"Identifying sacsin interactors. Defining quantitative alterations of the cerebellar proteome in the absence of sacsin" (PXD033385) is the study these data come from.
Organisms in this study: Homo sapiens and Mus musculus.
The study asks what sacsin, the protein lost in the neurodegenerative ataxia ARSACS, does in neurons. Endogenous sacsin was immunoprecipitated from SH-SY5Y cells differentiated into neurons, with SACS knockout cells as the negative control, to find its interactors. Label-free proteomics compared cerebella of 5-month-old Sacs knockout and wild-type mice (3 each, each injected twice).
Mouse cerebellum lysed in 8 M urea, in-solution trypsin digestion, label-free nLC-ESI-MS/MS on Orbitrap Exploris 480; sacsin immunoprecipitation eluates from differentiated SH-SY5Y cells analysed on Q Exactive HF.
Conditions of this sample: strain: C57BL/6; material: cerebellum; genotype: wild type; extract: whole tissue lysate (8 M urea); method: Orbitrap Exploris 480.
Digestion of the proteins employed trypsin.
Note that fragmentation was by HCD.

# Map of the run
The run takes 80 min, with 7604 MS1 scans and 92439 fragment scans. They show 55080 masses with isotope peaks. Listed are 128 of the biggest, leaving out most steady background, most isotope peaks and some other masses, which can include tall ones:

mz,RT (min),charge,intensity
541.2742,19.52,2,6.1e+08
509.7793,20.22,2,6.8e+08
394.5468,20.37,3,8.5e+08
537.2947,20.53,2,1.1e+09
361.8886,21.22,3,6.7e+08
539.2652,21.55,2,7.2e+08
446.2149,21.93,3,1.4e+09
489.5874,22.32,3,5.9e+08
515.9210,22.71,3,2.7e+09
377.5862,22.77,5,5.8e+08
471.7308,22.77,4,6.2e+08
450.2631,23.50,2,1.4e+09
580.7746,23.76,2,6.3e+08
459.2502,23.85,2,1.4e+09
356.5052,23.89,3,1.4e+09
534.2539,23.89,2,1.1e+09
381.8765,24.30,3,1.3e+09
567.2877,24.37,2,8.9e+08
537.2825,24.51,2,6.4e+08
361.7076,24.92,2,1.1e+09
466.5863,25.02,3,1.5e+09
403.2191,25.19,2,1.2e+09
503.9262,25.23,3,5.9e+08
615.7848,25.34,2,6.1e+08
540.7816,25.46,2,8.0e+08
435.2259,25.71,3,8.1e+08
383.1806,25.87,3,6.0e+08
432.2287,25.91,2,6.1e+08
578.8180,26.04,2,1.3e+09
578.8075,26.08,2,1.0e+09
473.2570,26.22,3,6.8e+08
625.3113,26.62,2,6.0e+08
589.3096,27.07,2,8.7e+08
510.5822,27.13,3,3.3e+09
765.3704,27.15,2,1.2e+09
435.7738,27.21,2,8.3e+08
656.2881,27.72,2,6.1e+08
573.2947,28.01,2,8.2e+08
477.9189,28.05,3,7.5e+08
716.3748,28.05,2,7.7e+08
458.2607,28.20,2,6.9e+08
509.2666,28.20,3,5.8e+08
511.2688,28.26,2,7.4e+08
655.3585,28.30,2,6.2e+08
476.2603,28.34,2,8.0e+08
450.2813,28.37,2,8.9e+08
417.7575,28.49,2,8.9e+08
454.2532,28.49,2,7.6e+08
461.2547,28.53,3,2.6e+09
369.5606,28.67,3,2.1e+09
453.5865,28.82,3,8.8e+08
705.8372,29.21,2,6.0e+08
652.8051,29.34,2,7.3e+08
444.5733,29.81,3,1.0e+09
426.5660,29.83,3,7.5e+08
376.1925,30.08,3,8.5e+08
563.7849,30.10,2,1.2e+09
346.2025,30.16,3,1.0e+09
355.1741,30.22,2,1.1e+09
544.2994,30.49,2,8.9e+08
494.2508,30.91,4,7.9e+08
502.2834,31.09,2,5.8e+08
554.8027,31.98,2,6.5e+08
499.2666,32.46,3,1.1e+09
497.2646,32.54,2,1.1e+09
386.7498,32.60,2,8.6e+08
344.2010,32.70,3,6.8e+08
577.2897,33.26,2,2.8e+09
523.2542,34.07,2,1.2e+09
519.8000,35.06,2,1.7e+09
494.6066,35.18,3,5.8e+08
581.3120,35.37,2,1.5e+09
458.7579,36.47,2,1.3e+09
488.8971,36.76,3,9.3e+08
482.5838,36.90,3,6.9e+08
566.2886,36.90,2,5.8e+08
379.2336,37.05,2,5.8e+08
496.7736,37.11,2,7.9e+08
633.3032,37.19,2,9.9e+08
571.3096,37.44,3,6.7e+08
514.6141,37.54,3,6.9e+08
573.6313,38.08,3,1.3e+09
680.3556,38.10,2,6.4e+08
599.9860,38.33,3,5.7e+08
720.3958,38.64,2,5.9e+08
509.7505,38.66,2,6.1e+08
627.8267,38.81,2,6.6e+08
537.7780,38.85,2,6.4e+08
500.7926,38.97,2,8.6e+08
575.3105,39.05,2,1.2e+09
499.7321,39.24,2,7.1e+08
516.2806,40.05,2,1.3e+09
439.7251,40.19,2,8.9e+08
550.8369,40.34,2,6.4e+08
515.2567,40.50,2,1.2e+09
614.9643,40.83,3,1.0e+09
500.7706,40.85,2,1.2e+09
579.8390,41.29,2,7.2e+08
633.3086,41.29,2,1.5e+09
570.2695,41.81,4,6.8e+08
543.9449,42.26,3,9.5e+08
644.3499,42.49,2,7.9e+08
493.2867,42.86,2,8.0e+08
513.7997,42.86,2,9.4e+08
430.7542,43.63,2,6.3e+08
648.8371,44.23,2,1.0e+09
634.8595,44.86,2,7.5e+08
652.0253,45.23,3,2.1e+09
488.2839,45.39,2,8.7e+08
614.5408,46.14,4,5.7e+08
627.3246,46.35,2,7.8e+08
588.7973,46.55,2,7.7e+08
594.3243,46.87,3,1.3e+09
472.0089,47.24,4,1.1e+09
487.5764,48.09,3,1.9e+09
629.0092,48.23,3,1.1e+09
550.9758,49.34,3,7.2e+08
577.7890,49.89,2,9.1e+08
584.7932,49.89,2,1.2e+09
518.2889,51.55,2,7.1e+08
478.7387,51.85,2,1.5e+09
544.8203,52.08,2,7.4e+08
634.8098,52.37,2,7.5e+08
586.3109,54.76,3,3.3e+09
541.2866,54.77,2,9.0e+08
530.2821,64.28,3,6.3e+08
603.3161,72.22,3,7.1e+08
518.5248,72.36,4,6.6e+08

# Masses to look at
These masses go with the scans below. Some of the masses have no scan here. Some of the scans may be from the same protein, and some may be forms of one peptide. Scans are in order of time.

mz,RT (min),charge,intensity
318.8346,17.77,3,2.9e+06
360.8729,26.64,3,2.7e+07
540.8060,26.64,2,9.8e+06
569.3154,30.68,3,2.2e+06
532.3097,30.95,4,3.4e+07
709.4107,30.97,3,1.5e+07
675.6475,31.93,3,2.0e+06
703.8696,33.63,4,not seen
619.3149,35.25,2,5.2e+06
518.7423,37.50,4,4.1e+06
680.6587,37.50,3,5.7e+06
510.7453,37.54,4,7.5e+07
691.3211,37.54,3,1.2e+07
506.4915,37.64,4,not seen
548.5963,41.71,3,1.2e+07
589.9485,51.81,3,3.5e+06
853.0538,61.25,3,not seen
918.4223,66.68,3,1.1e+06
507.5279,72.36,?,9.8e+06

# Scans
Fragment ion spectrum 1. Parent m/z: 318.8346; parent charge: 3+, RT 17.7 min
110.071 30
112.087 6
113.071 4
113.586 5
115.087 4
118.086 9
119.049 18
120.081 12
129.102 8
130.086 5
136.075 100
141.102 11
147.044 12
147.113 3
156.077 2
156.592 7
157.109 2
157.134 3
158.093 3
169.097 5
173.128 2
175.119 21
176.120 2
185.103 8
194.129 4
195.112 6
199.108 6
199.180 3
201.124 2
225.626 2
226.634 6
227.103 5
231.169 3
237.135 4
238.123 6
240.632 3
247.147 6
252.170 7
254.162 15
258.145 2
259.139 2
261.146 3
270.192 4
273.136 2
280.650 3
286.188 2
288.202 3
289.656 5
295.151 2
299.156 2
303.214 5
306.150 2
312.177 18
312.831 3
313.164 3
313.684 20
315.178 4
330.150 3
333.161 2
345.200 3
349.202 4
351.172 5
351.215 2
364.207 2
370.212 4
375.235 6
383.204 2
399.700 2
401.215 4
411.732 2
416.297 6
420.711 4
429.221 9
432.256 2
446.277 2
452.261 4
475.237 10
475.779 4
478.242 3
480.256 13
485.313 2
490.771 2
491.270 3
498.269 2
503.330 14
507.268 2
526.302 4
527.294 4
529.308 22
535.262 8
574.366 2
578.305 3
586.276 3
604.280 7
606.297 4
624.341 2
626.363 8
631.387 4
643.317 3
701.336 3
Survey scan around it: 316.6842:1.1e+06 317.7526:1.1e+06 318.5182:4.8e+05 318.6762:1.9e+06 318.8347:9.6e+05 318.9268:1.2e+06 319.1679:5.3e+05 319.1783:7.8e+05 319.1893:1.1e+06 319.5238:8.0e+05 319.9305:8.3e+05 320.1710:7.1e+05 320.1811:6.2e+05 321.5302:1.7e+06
Peak labels: 175.119 y_1 +R | 312.177 y_2 +H | 156.592 y_2++ | 475.237 y_3 +Y | 238.123 y_3++ | 604.280 y_4 +E | 701.336 y_5 +P | 351.172 y_5++ | 429.221 y_6++ +R | 254.162 b_2 +PR | 351.215 b_3 +P | 480.256 b_4 +E | 240.632 b_4++ | 643.317 b_5 +Y | 157.109 y_1-H2O | 158.093 y_1-NH3 | 295.151 y_2-NH3 | 586.276 y_4-H2O | 420.711 y_6-NH3++ | 237.135 b_2-NH3 | 452.261 a_4 | 312.831 parent-H2O+++ | 313.164 parent-NH3+++ | 199.108 int. PE-CO | 227.103 int. PE | 383.204 int. RPE | 110.071 Imm-H | 112.087 Imm-R-NH3 | 136.075 Imm-Y | 176.120 y_1 iso1
Suggested sequence: PRPEYHR (prob. 99%)
From: Gephyrin (Gphn, Q8BUV3)

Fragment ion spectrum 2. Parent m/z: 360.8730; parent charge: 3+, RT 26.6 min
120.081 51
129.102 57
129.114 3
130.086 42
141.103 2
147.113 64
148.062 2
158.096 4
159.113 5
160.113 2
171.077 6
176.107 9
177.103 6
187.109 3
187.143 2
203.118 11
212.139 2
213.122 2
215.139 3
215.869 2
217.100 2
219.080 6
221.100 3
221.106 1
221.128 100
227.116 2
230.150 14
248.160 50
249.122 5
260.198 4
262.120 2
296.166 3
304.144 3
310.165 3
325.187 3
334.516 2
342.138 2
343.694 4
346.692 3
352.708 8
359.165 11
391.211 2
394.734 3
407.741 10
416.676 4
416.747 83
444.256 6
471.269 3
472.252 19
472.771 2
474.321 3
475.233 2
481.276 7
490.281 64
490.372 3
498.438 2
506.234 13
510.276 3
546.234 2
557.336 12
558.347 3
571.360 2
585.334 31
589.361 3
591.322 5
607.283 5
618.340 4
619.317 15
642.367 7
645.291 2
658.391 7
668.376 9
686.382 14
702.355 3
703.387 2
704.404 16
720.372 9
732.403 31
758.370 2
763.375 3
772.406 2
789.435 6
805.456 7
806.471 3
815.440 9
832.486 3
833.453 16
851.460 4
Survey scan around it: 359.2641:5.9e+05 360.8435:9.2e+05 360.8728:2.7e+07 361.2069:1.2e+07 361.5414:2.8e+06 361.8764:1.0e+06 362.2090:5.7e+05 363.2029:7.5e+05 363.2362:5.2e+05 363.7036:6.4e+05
Peak labels: 147.113 y_1 +K | 248.160 y_2 +T | 589.361 y_5 +DIL | 832.486 y_7 +SR | 416.747 y_7++ | 490.281 y_8++ +F | 249.122 b_2 +TF | 607.283 b_5 +SRD | 304.144 b_5++ | 720.372 b_6 +I | 833.453 b_7 +L | 129.102 y_1-H2O | 130.086 y_1-NH3 | 230.150 y_2-H2O | 407.741 y_7-H2O++ | 481.276 y_8-H2O++ | 475.233 b_4-NH3 | 702.355 b_6-H2O | 815.440 b_7-H2O | 221.128 a_2 | 805.456 a_7 | 187.143 int. LT-CO | 215.139 int. LT | 359.165 int. SRD | 391.211 int. FSR | 472.252 int. SRDI | 506.234 int. FSRD | 120.081 Imm-F | 129.114 Imm-R
Suggested sequence: TFSRDILTK (prob. 99%)
From: Prenylcysteine oxidase 1 (Pcyox1, Q9CQF9)

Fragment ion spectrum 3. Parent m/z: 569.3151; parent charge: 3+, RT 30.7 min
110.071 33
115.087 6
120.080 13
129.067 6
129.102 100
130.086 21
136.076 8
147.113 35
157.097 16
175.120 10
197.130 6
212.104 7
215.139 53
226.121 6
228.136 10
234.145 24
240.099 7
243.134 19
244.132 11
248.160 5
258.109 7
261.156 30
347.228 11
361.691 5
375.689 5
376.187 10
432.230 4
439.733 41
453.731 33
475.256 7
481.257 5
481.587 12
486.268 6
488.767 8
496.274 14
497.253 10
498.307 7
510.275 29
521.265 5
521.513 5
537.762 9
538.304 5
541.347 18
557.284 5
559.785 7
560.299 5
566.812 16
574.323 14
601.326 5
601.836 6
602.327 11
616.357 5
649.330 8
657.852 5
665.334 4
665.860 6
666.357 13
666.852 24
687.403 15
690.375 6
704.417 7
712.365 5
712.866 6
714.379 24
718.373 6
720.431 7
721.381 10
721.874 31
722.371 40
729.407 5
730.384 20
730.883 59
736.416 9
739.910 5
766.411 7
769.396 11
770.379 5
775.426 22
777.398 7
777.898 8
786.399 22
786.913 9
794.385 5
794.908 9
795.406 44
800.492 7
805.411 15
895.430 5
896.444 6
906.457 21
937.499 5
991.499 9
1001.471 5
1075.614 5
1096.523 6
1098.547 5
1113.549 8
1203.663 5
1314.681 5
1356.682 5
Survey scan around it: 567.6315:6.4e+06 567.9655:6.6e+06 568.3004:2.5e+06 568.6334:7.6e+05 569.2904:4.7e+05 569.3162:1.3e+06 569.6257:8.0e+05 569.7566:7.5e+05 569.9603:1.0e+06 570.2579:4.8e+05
Peak labels: 147.113 y_1 +K | 261.156 y_2 +N | 376.187 y_3 +D | 475.256 y_4 +V | 574.323 y_5 +V | 687.403 y_6 +I | 800.492 y_7 +I | 690.375 y_12++ | 739.910 y_13++ +V | 775.426 y_14++ +A | 157.097 b_2 +GV | 228.136 b_3 +A | 712.365 b_7 | 769.396 b_8 +G | 906.457 b_9 +H | 453.731 b_9++ | 510.275 b_10++ +I | 566.812 b_11++ +I | 616.357 b_12++ +V | 130.086 y_1-NH3 | 244.132 y_2-NH3 | 557.284 y_5-NH3 | 766.411 y_14-H2O++ | 129.102 a_2 | 110.071 Imm-H
Suggested sequence: GVAVDRNGHIIVVDNK (prob. 99%)
From: Tripartite motif-containing protein 3 (Trim3, Q9R1R2)

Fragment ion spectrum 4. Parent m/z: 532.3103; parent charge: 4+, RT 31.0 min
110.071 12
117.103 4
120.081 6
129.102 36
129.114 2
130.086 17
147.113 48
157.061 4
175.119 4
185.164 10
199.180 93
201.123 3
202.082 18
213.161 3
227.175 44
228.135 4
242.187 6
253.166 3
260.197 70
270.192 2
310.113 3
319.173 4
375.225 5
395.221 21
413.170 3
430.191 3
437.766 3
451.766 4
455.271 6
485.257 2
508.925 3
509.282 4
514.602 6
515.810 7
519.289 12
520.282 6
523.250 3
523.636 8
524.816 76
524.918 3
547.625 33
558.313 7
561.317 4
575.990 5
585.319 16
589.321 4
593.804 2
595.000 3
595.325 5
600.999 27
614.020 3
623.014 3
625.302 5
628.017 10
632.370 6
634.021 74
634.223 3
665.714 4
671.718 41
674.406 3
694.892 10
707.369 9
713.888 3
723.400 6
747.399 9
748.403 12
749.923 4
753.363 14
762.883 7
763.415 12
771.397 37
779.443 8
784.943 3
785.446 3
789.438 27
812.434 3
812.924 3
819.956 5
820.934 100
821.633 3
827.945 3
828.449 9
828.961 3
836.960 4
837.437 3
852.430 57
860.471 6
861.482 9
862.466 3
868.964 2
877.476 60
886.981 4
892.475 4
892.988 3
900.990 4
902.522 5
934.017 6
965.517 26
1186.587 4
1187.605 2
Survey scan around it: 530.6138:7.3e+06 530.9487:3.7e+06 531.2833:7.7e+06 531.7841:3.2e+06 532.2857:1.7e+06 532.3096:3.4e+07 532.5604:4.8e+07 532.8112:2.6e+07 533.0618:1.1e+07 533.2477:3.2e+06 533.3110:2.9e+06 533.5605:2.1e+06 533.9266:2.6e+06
Peak labels: 147.113 y_1 +K | 260.197 y_2 +I | 375.225 y_3 +D | 228.135 y_6+++ +IGH | 779.443 y_7 +P | 524.816 y_9++ +IR | 723.400 y_13++ | 836.960 y_15++ +AR | 558.313 y_15+++ | 900.990 y_16++ +Q | 600.999 y_16+++ | 634.021 y_17+++ +V | 671.718 y_18+++ +L | 227.175 b_2 +IL | 934.017 b_17++ | 623.014 b_17+++ | 129.102 y_1-H2O | 130.086 y_1-NH3 | 242.187 y_2-H2O | 515.810 y_9-H2O++ | 828.449 y_15-NH3++ | 892.475 y_16-NH3++ | 199.180 a_2 | 185.164 int. LV-CO | 213.161 int. LV | 270.192 int. IR | 310.113 int. GHD | 455.271 int. VQAR | 110.071 Imm-H | 129.114 Imm-R
Suggested sequence: ILVQARPGQDIRPIGHDIK (prob. 99%)
From: Gephyrin (Gphn, Q8BUV3)
Likely also present: SNLDITVGSR [z=2] - 175.119 y_1 | 202.082 b_2 | 319.173 y_3 | 430.191 b_4 | 519.289 y_5 | 632.370 y_6 | 747.399 y_7

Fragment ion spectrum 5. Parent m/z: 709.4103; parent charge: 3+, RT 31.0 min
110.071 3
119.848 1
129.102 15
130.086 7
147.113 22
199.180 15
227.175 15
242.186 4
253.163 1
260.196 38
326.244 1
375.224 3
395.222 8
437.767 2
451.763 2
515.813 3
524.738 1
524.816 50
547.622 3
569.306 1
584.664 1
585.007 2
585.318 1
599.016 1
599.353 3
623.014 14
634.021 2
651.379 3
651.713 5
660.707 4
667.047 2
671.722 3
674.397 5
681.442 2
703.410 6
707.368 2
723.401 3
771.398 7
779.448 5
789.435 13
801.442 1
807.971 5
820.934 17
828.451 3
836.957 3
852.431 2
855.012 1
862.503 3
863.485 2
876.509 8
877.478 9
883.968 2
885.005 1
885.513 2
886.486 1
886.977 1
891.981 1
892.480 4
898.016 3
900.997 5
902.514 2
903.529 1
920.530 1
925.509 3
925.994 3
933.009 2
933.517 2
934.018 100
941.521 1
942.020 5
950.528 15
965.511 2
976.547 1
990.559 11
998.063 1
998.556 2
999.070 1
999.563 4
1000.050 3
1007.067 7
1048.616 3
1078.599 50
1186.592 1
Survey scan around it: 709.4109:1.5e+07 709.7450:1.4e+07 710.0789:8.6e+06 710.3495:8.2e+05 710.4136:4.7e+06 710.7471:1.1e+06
The same neutral mass as scan 4, in a different charge state and at about the same time. Shared peaks include scan 4's y_2, y_3, y_7, y_9++, y_13++, y_15++, y_16++ and y_17+++.
Peak labels: 147.113 y_1 +K | 260.196 y_2 +I | 375.224 y_3 +D | 569.306 y_5 +GH | 779.448 y_7 +PI | 1048.616 y_9 +IR | 524.816 y_9++ | 723.401 y_13++ | 801.442 y_14++ +R | 836.957 y_15++ +A | 900.997 y_16++ +Q | 950.528 y_17++ +V | 634.021 y_17+++ | 1007.067 y_18++ +L | 227.175 b_2 +IL | 326.244 b_3 +V | 681.442 b_6 +QAR | 1078.599 b_10 | 674.397 b_12++ +IR | 807.971 b_15++ +PIG | 876.509 b_16++ +H | 934.018 b_17++ +D | 990.559 b_18++ +I | 129.102 y_1-H2O | 130.086 y_1-NH3 | 242.186 y_2-H2O | 515.813 y_9-H2O++ | 828.451 y_15-NH3++ | 891.981 y_16-H2O++ | 892.480 y_16-NH3++ | 941.521 y_17-H2O++ | 942.020 y_17-NH3++ | 998.063 y_18-H2O++ | 998.556 y_18-NH3++ | 925.509 b_17-NH3++ | 199.180 a_2 | 703.410 parent-H2O+++ | 110.071 Imm-H
Suggested sequence: ILVQARPGQDIRPIGHDIK (prob. 99%)
From: Gephyrin (Gphn, Q8BUV3)

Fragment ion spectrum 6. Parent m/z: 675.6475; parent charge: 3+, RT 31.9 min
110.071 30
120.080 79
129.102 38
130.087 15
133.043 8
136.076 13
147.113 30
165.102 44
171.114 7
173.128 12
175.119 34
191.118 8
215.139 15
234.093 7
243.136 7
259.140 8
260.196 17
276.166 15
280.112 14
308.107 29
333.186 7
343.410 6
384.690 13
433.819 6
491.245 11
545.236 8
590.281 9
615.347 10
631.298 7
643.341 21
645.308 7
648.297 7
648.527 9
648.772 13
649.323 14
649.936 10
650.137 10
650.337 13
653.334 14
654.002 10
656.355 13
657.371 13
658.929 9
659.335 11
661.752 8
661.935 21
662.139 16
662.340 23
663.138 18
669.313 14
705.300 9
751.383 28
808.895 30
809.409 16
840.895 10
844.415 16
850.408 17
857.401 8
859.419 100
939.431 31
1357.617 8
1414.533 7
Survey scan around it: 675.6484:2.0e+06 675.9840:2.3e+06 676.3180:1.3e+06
Peak labels: 147.113 y_1 +K | 260.196 y_2 +I | 643.341 y_12++ | 751.383 y_14++ +SE | 808.895 y_15++ +D | 859.419 y_16++ +T | 939.431 y_17++ +C[Carbamidomethyl] | 308.107 b_2 +FC[Carbamidomethyl] | 129.102 y_1-H2O | 130.087 y_1-NH3 | 656.355 y_6-H2O | 850.408 y_16-H2O++ | 280.112 a_2 | 120.080 Imm-F | 133.043 Imm-C(cam)
Suggested sequence: FC[Carbamidomethyl]TDSENRIGNGGVEEIK (prob. 90%)
From: Serine/threonine-protein kinase 38-like (Stk38l, Q7TSE6)

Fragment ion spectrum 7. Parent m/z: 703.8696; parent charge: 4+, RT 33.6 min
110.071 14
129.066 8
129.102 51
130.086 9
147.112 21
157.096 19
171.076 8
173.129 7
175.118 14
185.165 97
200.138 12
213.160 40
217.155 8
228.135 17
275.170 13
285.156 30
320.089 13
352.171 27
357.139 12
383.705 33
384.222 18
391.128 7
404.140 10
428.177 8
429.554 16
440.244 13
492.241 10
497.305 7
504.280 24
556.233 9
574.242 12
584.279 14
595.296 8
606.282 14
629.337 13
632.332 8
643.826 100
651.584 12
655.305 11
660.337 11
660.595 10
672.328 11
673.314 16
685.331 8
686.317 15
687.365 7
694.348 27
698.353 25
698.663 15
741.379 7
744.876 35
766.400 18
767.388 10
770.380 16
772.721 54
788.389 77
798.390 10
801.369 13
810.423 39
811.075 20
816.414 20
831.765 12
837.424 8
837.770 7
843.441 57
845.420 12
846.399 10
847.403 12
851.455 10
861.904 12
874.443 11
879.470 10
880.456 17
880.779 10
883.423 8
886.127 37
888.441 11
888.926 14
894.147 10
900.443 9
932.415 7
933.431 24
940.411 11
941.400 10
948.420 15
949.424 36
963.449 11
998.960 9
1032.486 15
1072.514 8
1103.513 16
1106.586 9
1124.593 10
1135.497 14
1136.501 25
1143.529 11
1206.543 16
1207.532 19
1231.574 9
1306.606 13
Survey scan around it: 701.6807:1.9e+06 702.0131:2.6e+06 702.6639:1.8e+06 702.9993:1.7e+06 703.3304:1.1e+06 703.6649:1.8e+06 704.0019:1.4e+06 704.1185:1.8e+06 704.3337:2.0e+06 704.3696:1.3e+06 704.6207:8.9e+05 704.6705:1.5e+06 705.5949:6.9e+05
Peak labels: 175.118 y_1 +R | 595.296 y_11++ | 643.826 y_12++ +P | 429.554 y_12+++ | 694.348 y_13++ +T | 744.876 y_14++ +T | 788.389 y_15++ +S | 888.441 y_17++ +SL | 772.721 y_22+++ | 810.423 y_23+++ +L | 843.441 y_24+++ +V | 886.127 y_25+++ +Q | 157.096 b_2 +GV | 285.156 b_3 +Q | 384.222 b_4 +V | 497.305 b_5 +L | 1124.593 b_11 | 685.331 y_13-H2O++ | 1106.586 b_11-H2O | 129.102 a_2
Suggested sequence: GVQVLPRDTASLSTTPSESPRAQATSR (prob. 90%)
From: Gephyrin (Gphn, Q8BUV3)

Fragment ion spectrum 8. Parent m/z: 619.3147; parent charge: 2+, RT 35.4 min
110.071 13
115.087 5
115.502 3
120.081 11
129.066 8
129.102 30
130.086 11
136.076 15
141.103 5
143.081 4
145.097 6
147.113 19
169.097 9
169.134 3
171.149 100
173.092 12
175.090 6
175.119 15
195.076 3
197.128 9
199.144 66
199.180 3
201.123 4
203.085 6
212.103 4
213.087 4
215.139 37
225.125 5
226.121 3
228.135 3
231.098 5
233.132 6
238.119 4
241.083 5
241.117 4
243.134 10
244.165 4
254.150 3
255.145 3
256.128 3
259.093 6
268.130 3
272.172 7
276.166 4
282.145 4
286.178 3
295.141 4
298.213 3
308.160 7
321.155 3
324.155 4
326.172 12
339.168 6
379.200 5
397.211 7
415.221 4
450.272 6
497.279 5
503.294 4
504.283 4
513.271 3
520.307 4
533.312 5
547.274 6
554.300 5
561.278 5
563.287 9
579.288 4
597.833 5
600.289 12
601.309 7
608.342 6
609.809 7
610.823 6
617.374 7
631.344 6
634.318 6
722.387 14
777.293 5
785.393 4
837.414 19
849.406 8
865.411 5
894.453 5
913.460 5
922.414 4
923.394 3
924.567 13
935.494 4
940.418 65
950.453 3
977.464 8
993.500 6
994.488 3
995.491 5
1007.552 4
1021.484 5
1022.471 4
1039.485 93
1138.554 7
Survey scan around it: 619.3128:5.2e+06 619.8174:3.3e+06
Peak labels: 147.113 y_1 +K | 450.272 y_4 +GFV | 608.342 y_6 +GT | 722.387 y_7 +N | 837.414 y_8 +D | 940.418 y_9 +C | 1039.485 y_10 +V | 1138.554 y_11 +V | 199.144 b_2 +VV | 298.213 b_3 +V | 129.102 y_1-H2O | 130.086 y_1-NH3 | 533.312 y_5-H2O | 922.414 y_9-H2O | 923.394 y_9-NH3 | 1021.484 y_10-H2O | 1022.471 y_10-NH3 | 561.278 y_11-NH3++ | 171.149 a_2 | 175.090 int. VC-CO | 203.085 int. VC | 120.081 Imm-F
Suggested sequence: VVVCDNGTGFVK (prob. 99%)
From: Actin-related protein 2 (Actr2, P61161)

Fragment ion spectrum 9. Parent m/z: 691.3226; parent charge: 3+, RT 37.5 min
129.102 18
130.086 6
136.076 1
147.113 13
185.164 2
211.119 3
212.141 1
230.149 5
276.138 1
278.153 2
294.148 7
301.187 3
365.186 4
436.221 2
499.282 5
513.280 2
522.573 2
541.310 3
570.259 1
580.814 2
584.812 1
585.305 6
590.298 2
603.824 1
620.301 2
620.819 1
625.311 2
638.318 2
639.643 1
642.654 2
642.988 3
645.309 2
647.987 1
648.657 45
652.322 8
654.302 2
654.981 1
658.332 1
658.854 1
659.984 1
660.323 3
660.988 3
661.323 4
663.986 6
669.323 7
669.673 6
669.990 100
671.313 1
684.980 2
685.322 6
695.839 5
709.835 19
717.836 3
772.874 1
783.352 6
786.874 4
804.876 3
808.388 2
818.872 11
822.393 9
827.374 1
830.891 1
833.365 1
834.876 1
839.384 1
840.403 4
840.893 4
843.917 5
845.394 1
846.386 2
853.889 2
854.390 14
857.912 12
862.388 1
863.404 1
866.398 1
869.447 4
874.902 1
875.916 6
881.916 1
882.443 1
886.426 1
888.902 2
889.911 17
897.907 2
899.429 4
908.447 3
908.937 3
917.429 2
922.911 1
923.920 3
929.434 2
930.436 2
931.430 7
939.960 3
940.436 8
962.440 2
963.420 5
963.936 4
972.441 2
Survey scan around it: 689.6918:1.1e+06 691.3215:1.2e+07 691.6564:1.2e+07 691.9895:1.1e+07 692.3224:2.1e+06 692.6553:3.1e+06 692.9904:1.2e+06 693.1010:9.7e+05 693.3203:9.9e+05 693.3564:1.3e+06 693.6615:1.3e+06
Peak labels: 147.113 y_1 +K | 294.148 y_2 +M[Oxidation] | 365.186 y_3 +A | 654.302 y_6 +MAS | 922.911 y_16++ | 541.310 b_5 | 869.447 b_8 +QAE | 513.280 b_9++ +R | 652.322 b_11++ +YD | 709.835 b_12++ +D | 854.390 b_15++ +MAS | 889.911 b_16++ +A | 963.420 b_17++ +M[Oxidation] | 129.102 y_1-H2O | 130.086 y_1-NH3 | 230.149 y_2-CH4SO | 276.138 y_2-H2O | 301.187 y_3-CH4SO | 590.298 y_6-CH4SO | 211.119 b_2-NH3 | 845.394 b_15-H2O++ | 669.990 parent-CH4SO+++ | 685.322 parent-H2O+++ | 136.076 Imm-Y
Suggested sequence: ARLAEQAERYDDMASAM[Oxidation]K (prob. 90%)
From: 14-3-3 protein eta (Ywhah, P68510)

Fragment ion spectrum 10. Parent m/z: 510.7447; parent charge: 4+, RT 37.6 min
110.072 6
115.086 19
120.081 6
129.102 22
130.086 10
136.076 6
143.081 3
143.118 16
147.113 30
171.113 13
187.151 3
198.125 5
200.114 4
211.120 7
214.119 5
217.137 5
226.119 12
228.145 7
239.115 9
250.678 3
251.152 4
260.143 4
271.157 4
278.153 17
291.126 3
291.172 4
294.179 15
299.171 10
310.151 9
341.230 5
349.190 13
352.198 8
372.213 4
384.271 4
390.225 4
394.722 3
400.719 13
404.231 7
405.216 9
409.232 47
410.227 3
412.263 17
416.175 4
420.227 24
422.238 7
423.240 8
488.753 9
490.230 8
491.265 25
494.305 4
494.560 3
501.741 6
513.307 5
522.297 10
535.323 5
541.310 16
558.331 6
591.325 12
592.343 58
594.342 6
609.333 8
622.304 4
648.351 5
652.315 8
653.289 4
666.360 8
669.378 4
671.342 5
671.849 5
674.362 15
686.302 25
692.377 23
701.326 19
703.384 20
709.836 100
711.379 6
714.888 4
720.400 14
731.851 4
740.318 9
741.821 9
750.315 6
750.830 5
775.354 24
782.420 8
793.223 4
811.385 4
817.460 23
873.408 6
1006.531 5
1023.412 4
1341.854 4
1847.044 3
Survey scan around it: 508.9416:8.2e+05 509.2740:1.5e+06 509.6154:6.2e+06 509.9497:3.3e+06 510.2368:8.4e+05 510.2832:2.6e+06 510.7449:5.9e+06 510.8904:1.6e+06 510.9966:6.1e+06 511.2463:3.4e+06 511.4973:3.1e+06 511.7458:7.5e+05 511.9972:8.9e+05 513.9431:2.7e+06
Peak labels: 147.113 y_1 +K | 278.153 y_2 +M | 349.190 y_3 +A | 420.227 y_4 +A | 491.265 y_5 +A | 622.304 y_6 +M | 686.302 y_12++ | 228.145 b_2 +AR | 341.230 b_3 +L | 412.263 b_4 +A | 541.310 b_5 +E | 271.157 b_5++ | 709.836 b_12++ | 775.354 b_13++ +M | 129.102 y_1-H2O | 130.086 y_1-NH3 | 260.143 y_2-H2O | 741.821 y_13-NH3++ | 211.120 b_2-NH3 | 198.125 b_4-NH3++ | 701.326 b_12-NH3++ | 384.271 a_4 | 214.119 int. AAA | 136.076 Imm-Y
Suggested sequence: ARLAEQAERYDDMAAAMK (prob. 99%)
From: 14-3-3 protein gamma (Ywhag, P61982)
Likely also present: VATHLSTPQGLQFK [z=3] - 171.113 b_2 | 294.179 y_2 | 422.238 y_3 | 535.323 y_4 | 592.343 y_5 | 609.333 b_6 | 720.400 y_6 | 817.460 y_7

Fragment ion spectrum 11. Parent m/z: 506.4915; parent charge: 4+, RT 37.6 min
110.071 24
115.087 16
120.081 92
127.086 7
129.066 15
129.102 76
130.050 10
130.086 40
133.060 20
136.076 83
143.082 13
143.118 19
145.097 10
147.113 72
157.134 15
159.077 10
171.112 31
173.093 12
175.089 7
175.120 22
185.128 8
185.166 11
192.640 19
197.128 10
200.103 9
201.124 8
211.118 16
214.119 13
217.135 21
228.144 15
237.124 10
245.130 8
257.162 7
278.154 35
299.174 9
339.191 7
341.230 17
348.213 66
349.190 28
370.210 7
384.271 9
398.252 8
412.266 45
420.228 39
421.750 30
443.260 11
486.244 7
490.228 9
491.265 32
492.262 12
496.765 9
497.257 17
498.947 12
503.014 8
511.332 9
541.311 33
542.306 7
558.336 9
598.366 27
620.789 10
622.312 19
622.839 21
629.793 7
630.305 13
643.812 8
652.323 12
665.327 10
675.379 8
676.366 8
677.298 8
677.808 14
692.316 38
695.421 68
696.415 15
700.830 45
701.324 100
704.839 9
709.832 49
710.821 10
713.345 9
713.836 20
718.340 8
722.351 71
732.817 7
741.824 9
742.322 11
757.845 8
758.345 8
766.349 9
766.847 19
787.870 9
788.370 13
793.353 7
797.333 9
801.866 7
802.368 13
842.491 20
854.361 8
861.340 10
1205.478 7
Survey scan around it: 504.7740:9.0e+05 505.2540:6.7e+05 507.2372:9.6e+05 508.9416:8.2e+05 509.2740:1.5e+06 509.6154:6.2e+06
Relative to scan 10, this peptide measures about 17.01 Da lighter. Recurring here: that scan's b_4, b_5, y_1, y_2, y_3, y_4, y_5 and y_6. Shifted by that mass, divided by the ion's charge: that scan's b_12++ to 701.324, b_13++ to 766.847.
Peak labels: 147.113 y_1 +K | 278.154 y_2 +M | 349.190 y_3 +A | 420.228 y_4 +A | 491.265 y_5 +A | 622.312 y_6 +M | 741.824 y_13++ | 228.144 b_2 +AR | 341.230 b_3 +L | 412.266 b_4 +A | 541.311 b_5 +E | 643.812 b_11++ | 701.324 b_12++ +D | 766.847 b_13++ +M | 802.368 b_14++ +A | 129.102 y_1-H2O | 130.086 y_1-NH3 | 677.298 y_12-H2O++ | 732.817 y_13-H2O++ | 797.333 y_14-H2O++ | 211.118 b_2-NH3 | 692.316 b_12-H2O++ | 757.845 b_13-H2O++ | 793.353 b_14-H2O++ | 384.271 a_4 | 214.119 int. AAA | 136.076 Imm-Y | 742.322 y_13++ iso1 | 758.345 b_13-H2O++ iso1
Suggested sequence: ARLAEQ[Ammonia-loss]AERYDDMAAAMK (prob. 65%); else anything else (prob. 35%)
From: 14-3-3 protein gamma (Ywhag, P61982), if the peptide is right

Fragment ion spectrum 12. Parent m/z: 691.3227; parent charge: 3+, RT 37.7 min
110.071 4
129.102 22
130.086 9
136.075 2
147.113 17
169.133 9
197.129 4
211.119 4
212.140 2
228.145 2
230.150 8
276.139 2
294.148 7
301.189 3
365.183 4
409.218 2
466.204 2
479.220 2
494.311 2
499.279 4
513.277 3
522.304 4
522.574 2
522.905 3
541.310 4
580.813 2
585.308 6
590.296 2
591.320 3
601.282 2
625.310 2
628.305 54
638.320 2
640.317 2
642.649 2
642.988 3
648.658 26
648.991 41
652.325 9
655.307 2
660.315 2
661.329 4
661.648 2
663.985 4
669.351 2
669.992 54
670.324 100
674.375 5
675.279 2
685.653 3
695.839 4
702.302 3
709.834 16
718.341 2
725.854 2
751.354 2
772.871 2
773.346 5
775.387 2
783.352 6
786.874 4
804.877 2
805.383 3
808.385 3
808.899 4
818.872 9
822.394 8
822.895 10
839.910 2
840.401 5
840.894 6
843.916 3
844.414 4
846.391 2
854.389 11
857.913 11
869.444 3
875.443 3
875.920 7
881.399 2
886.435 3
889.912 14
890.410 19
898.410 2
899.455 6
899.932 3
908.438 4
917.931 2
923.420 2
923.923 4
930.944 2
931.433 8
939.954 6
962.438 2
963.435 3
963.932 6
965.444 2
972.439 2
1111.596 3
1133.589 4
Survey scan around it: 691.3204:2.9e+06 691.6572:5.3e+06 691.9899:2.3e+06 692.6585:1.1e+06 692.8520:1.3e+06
Compared with scan 10, the neutral mass is about 32.00 Da heavier. The peaks in common include that scan's b_2, b_5, b_12++ and y_1. Shifted by that mass, divided by the ion's charge: scan 10's y_12++ to 702.302.
Peak labels: 147.113 y_1 +K | 294.148 y_2 +M[Oxidation] | 365.183 y_3 +A | 702.302 y_12++ | 228.145 b_2 +AR | 541.310 b_5 +LAE | 869.444 b_8 +QAE | 513.277 b_9++ +R | 652.325 b_11++ +YD | 709.834 b_12++ +D | 783.352 b_13++ +M[Oxidation] | 818.872 b_14++ +A | 854.389 b_15++ +A | 889.912 b_16++ +A | 963.435 b_17++ +M[Oxidation] | 129.102 y_1-H2O | 130.086 y_1-NH3 | 230.150 y_2-CH4SO | 276.139 y_2-H2O | 301.189 y_3-CH4SO | 590.296 y_6-CH4SO | 211.119 b_2-NH3 | 881.399 b_16-NH3++ | 669.992 parent-CH4SO+++ | 685.653 parent-NH3+++ | 136.075 Imm-Y | 670.324 parent-CH4SO+++ iso1 | 890.410 b_16++ iso1 | 963.932 b_17++ iso1
Suggested sequence: ARLAEQAERYDDM[Oxidation]AAAM[Oxidation]K (prob. 99%)
From: 14-3-3 protein gamma (Ywhag, P61982)

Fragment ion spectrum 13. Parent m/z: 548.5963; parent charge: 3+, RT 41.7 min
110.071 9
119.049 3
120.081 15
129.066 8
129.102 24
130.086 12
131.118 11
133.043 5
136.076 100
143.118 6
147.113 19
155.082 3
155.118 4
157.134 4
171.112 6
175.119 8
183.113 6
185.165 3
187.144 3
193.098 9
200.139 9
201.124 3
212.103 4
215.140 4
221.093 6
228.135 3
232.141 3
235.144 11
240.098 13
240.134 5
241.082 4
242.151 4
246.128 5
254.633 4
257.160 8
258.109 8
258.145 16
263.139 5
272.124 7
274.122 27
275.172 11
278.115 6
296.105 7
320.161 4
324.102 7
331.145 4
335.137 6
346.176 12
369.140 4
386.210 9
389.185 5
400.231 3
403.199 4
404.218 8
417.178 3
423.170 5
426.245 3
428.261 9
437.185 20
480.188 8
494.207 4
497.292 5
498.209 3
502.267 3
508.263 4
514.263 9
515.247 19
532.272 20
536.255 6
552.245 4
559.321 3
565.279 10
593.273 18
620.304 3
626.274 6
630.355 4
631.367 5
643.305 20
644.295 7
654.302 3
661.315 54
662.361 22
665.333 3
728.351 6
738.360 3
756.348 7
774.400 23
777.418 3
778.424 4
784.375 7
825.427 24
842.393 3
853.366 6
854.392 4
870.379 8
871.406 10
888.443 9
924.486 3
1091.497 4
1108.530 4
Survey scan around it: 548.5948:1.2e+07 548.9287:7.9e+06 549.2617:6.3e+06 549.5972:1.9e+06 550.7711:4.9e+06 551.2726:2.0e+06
Peak labels: 147.113 y_1 +K | 275.172 y_2 +Q | 404.218 y_3 +E | 532.272 y_4 +Q | 661.315 y_5 +E | 774.400 y_6 +I | 888.443 y_7 +N | 1108.530 y_9 +GY | 274.122 b_2 +LC[Carbamidomethyl] | 437.185 b_3 +Y | 536.255 b_4 +V | 593.273 b_5 +G | 870.379 b_7 +YN | 129.102 y_1-H2O | 130.086 y_1-NH3 | 257.160 y_2-H2O | 258.145 y_2-NH3 | 514.263 y_4-H2O | 515.247 y_4-NH3 | 643.305 y_5-H2O | 644.295 y_5-NH3 | 1091.497 y_9-NH3 | 246.128 a_2 | 508.263 a_4 | 565.279 a_5 | 842.393 a_7 | 193.098 int. GY-CO | 200.139 int. NI-CO | 221.093 int. GY | 228.135 int. NI | 235.144 int. YV-CO | 240.098 int. EQ-H2O | 258.109 int. EQ | 263.139 int. YV | 278.115 int. YN | 296.105 int. C[Carbamidomethyl]Y-CO | 320.161 int. YVG | 324.102 int. C[Carbamidomethyl]Y | 335.137 int. GYN | 423.170 int. C[Carbamidomethyl]YV | 480.188 int. C[Carbamidomethyl]YVG | 133.043 Imm-C(cam) | 136.076 Imm-Y
Suggested sequence: LC[Carbamidomethyl]YVGYNIEQEQK (prob. 99%)
From: Actin-related protein 2 (Actr2, P61161)

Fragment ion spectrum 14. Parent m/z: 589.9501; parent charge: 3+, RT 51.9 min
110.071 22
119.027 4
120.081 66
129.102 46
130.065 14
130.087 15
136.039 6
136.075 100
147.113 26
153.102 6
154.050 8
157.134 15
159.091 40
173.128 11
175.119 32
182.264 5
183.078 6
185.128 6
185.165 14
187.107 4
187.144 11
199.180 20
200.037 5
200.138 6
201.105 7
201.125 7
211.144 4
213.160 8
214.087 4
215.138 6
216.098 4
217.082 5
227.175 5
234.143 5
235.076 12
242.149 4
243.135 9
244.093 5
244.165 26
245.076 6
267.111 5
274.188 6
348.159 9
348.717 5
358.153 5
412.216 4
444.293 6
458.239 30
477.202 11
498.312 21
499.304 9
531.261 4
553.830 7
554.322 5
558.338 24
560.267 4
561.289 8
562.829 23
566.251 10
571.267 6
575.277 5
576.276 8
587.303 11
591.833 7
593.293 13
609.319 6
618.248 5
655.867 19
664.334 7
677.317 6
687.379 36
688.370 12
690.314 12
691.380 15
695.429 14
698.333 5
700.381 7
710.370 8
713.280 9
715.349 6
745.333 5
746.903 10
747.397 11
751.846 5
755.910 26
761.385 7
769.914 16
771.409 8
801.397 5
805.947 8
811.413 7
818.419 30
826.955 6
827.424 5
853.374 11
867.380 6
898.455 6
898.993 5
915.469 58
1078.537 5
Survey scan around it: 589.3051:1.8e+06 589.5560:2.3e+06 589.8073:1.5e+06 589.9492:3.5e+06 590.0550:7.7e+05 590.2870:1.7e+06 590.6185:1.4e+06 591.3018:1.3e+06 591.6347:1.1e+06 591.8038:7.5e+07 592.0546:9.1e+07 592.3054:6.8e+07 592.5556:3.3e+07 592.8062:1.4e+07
Peak labels: 175.119 y_1 +R | 274.188 y_2 +V | 444.293 y_4 +GI | 558.338 y_5 +N | 687.379 y_6 +E | 818.419 y_7 +M | 915.469 y_8 +P | 458.239 y_8++ | 1078.537 y_9 +Y | 235.076 b_2 +SM[Oxidation] | 348.159 b_3 +L | 477.202 b_4 +E | 576.276 b_5 +V | 690.314 b_6 +N | 853.374 b_7 +Y | 801.397 y_7-NH3 | 898.455 y_8-NH3 | 531.261 y_9-NH3++ | 136.075 Imm-Y
Suggested sequence: SM[Oxidation]LEVNYPMENGIVR (prob. 99%)
From: Actin-related protein 2 (Actr2, P61161)

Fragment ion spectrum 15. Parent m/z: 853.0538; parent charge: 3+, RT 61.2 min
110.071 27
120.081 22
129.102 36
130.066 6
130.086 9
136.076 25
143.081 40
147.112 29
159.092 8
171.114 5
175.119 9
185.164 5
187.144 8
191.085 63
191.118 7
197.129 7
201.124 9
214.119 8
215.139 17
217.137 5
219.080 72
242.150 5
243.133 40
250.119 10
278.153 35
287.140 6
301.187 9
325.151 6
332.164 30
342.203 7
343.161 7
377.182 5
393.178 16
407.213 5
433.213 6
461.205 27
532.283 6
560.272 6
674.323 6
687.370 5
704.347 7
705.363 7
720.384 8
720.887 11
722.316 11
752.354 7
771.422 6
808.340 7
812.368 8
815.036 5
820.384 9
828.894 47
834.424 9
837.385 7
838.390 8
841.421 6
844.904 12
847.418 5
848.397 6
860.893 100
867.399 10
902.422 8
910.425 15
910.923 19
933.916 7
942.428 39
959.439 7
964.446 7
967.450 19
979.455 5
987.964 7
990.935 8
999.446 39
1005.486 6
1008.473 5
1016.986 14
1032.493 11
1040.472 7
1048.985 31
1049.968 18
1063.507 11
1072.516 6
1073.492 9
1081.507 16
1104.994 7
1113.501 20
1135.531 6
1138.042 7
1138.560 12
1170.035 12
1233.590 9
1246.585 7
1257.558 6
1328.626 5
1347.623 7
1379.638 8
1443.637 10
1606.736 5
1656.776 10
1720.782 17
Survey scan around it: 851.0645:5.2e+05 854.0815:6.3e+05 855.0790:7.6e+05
Compared with scan 14, the neutral mass is about 789.31 Da heavier. Moved by the same mass: scan 14's y_1 to 964.446 (y_7 here), y_2 to 1063.507 (y_8 here), y_4 to 1233.590 (y_10 here), y_5 to 1347.623 (y_11 here).
Peak labels: 147.112 y_1 +K | 278.153 y_2 +M | 393.178 y_3 +D | 808.340 y_6 +NWD | 964.446 y_7 +R | 1063.507 y_8 +V | 1233.590 y_10 +GI | 1347.623 y_11 +N | 812.368 y_13++ +M[Oxidation]E | 1720.782 y_14 +P | 860.893 y_14++ | 942.428 y_15++ +Y | 999.446 y_16++ +N | 1048.985 y_17++ +V | 1113.501 y_18++ +E | 1170.035 y_19++ +L | 219.080 b_2 +SM | 332.164 b_3 +L | 461.205 b_4 +E | 560.272 b_5 +V | 674.323 b_6 +N | 837.385 b_7 +Y | 129.102 y_1-H2O | 130.086 y_1-NH3 | 1656.776 y_14-CH4SO | 828.894 y_14-CH4SO++ | 910.425 y_15-CH4SO++ | 933.916 y_15-NH3++ | 967.450 y_16-CH4SO++ | 990.935 y_16-NH3++ | 1040.472 y_17-NH3++ | 1081.507 y_18-CH4SO++ | 1104.994 y_18-NH3++ | 1138.042 y_19-CH4SO++ | 1016.986 b_17-NH3++ | 191.085 a_2 | 433.213 a_4 | 532.283 a_5 | 171.114 int. GI | 214.119 int. VN | 215.139 int. LE-CO | 243.133 int. LE | 325.151 int. EVN-H2O | 342.203 int. LEV | 343.161 int. EVN | 377.182 int. VNY | 136.076 Imm-Y | 159.092 Imm-W | 910.923 y_15-CH4SO++ iso1
Suggested sequence: SMLEVNYPM[Oxidation]ENGIVRNWDDMK (prob. 99%)
From: Actin-related protein 2 (Actr2, P61161)

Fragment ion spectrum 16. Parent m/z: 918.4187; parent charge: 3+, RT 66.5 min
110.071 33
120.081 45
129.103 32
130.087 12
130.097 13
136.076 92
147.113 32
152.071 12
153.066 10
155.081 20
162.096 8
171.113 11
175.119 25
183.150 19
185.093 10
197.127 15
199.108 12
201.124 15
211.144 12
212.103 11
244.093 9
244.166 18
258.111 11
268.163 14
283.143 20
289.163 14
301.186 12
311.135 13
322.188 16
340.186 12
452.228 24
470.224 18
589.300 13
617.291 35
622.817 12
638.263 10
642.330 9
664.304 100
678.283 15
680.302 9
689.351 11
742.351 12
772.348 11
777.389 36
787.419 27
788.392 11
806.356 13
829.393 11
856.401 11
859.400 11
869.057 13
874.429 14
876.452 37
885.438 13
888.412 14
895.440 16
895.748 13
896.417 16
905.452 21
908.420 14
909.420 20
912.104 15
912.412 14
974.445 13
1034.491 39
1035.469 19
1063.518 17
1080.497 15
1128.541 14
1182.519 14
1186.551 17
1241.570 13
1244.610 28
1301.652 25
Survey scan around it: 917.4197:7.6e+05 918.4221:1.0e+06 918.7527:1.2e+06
Peak labels: no ion series assigned
Suggested sequence: no peptide assigned

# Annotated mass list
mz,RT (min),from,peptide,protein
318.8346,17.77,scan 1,PRPEYHR,Gphn
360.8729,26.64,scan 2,TFSRDILTK,Pcyox1
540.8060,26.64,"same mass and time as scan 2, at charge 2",TFSRDILTK,Pcyox1
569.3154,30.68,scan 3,GVAVDRNGHIIVVDNK,Trim3
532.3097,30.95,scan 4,ILVQARPGQDIRPIGHDIK,Gphn
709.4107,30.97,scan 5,ILVQARPGQDIRPIGHDIK,Gphn
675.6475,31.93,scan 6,FC[Carbamidomethyl]TDSENRIGNGGVEEIK,Stk38l
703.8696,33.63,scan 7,GVQVLPRDTASLSTTPSESPRAQATSR,Gphn
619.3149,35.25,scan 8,VVVCDNGTGFVK,Actr2
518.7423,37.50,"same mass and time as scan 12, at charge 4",ARLAEQAERYDDM[Oxidation]AAAM[Oxidation]K,Ywhag
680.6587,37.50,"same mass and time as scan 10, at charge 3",ARLAEQAERYDDMAAAMK,Ywhag
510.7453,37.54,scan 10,ARLAEQAERYDDMAAAMK,Ywhag
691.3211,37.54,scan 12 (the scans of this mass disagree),ARLAEQAERYDDM[Oxidation]AAAM[Oxidation]K,Ywhag
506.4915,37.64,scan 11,ARLAEQ[Ammonia-loss]AERYDDMAAAMK (uncertain),"Ywhag, if the peptide is right"
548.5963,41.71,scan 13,LC[Carbamidomethyl]YVGYNIEQEQK,Actr2
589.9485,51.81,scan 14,SM[Oxidation]LEVNYPMENGIVR,Actr2
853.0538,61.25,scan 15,SMLEVNYPM[Oxidation]ENGIVRNWDDMK,Actr2
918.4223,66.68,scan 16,not assigned,-
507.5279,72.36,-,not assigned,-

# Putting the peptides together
- Scans 1, 4, 5 and 7: 3 peptides of Gephyrin (Gphn, Q8BUV3). These scans cover residues 252-278, 480-498 and 702-708 of its 769 residues.
- Scans 8, 13, 14 and 15: 4 peptides of Actin-related protein 2 (Actr2, P61161). These scans cover residues 8-19, 66-86 and 220-232 of its 394 residues.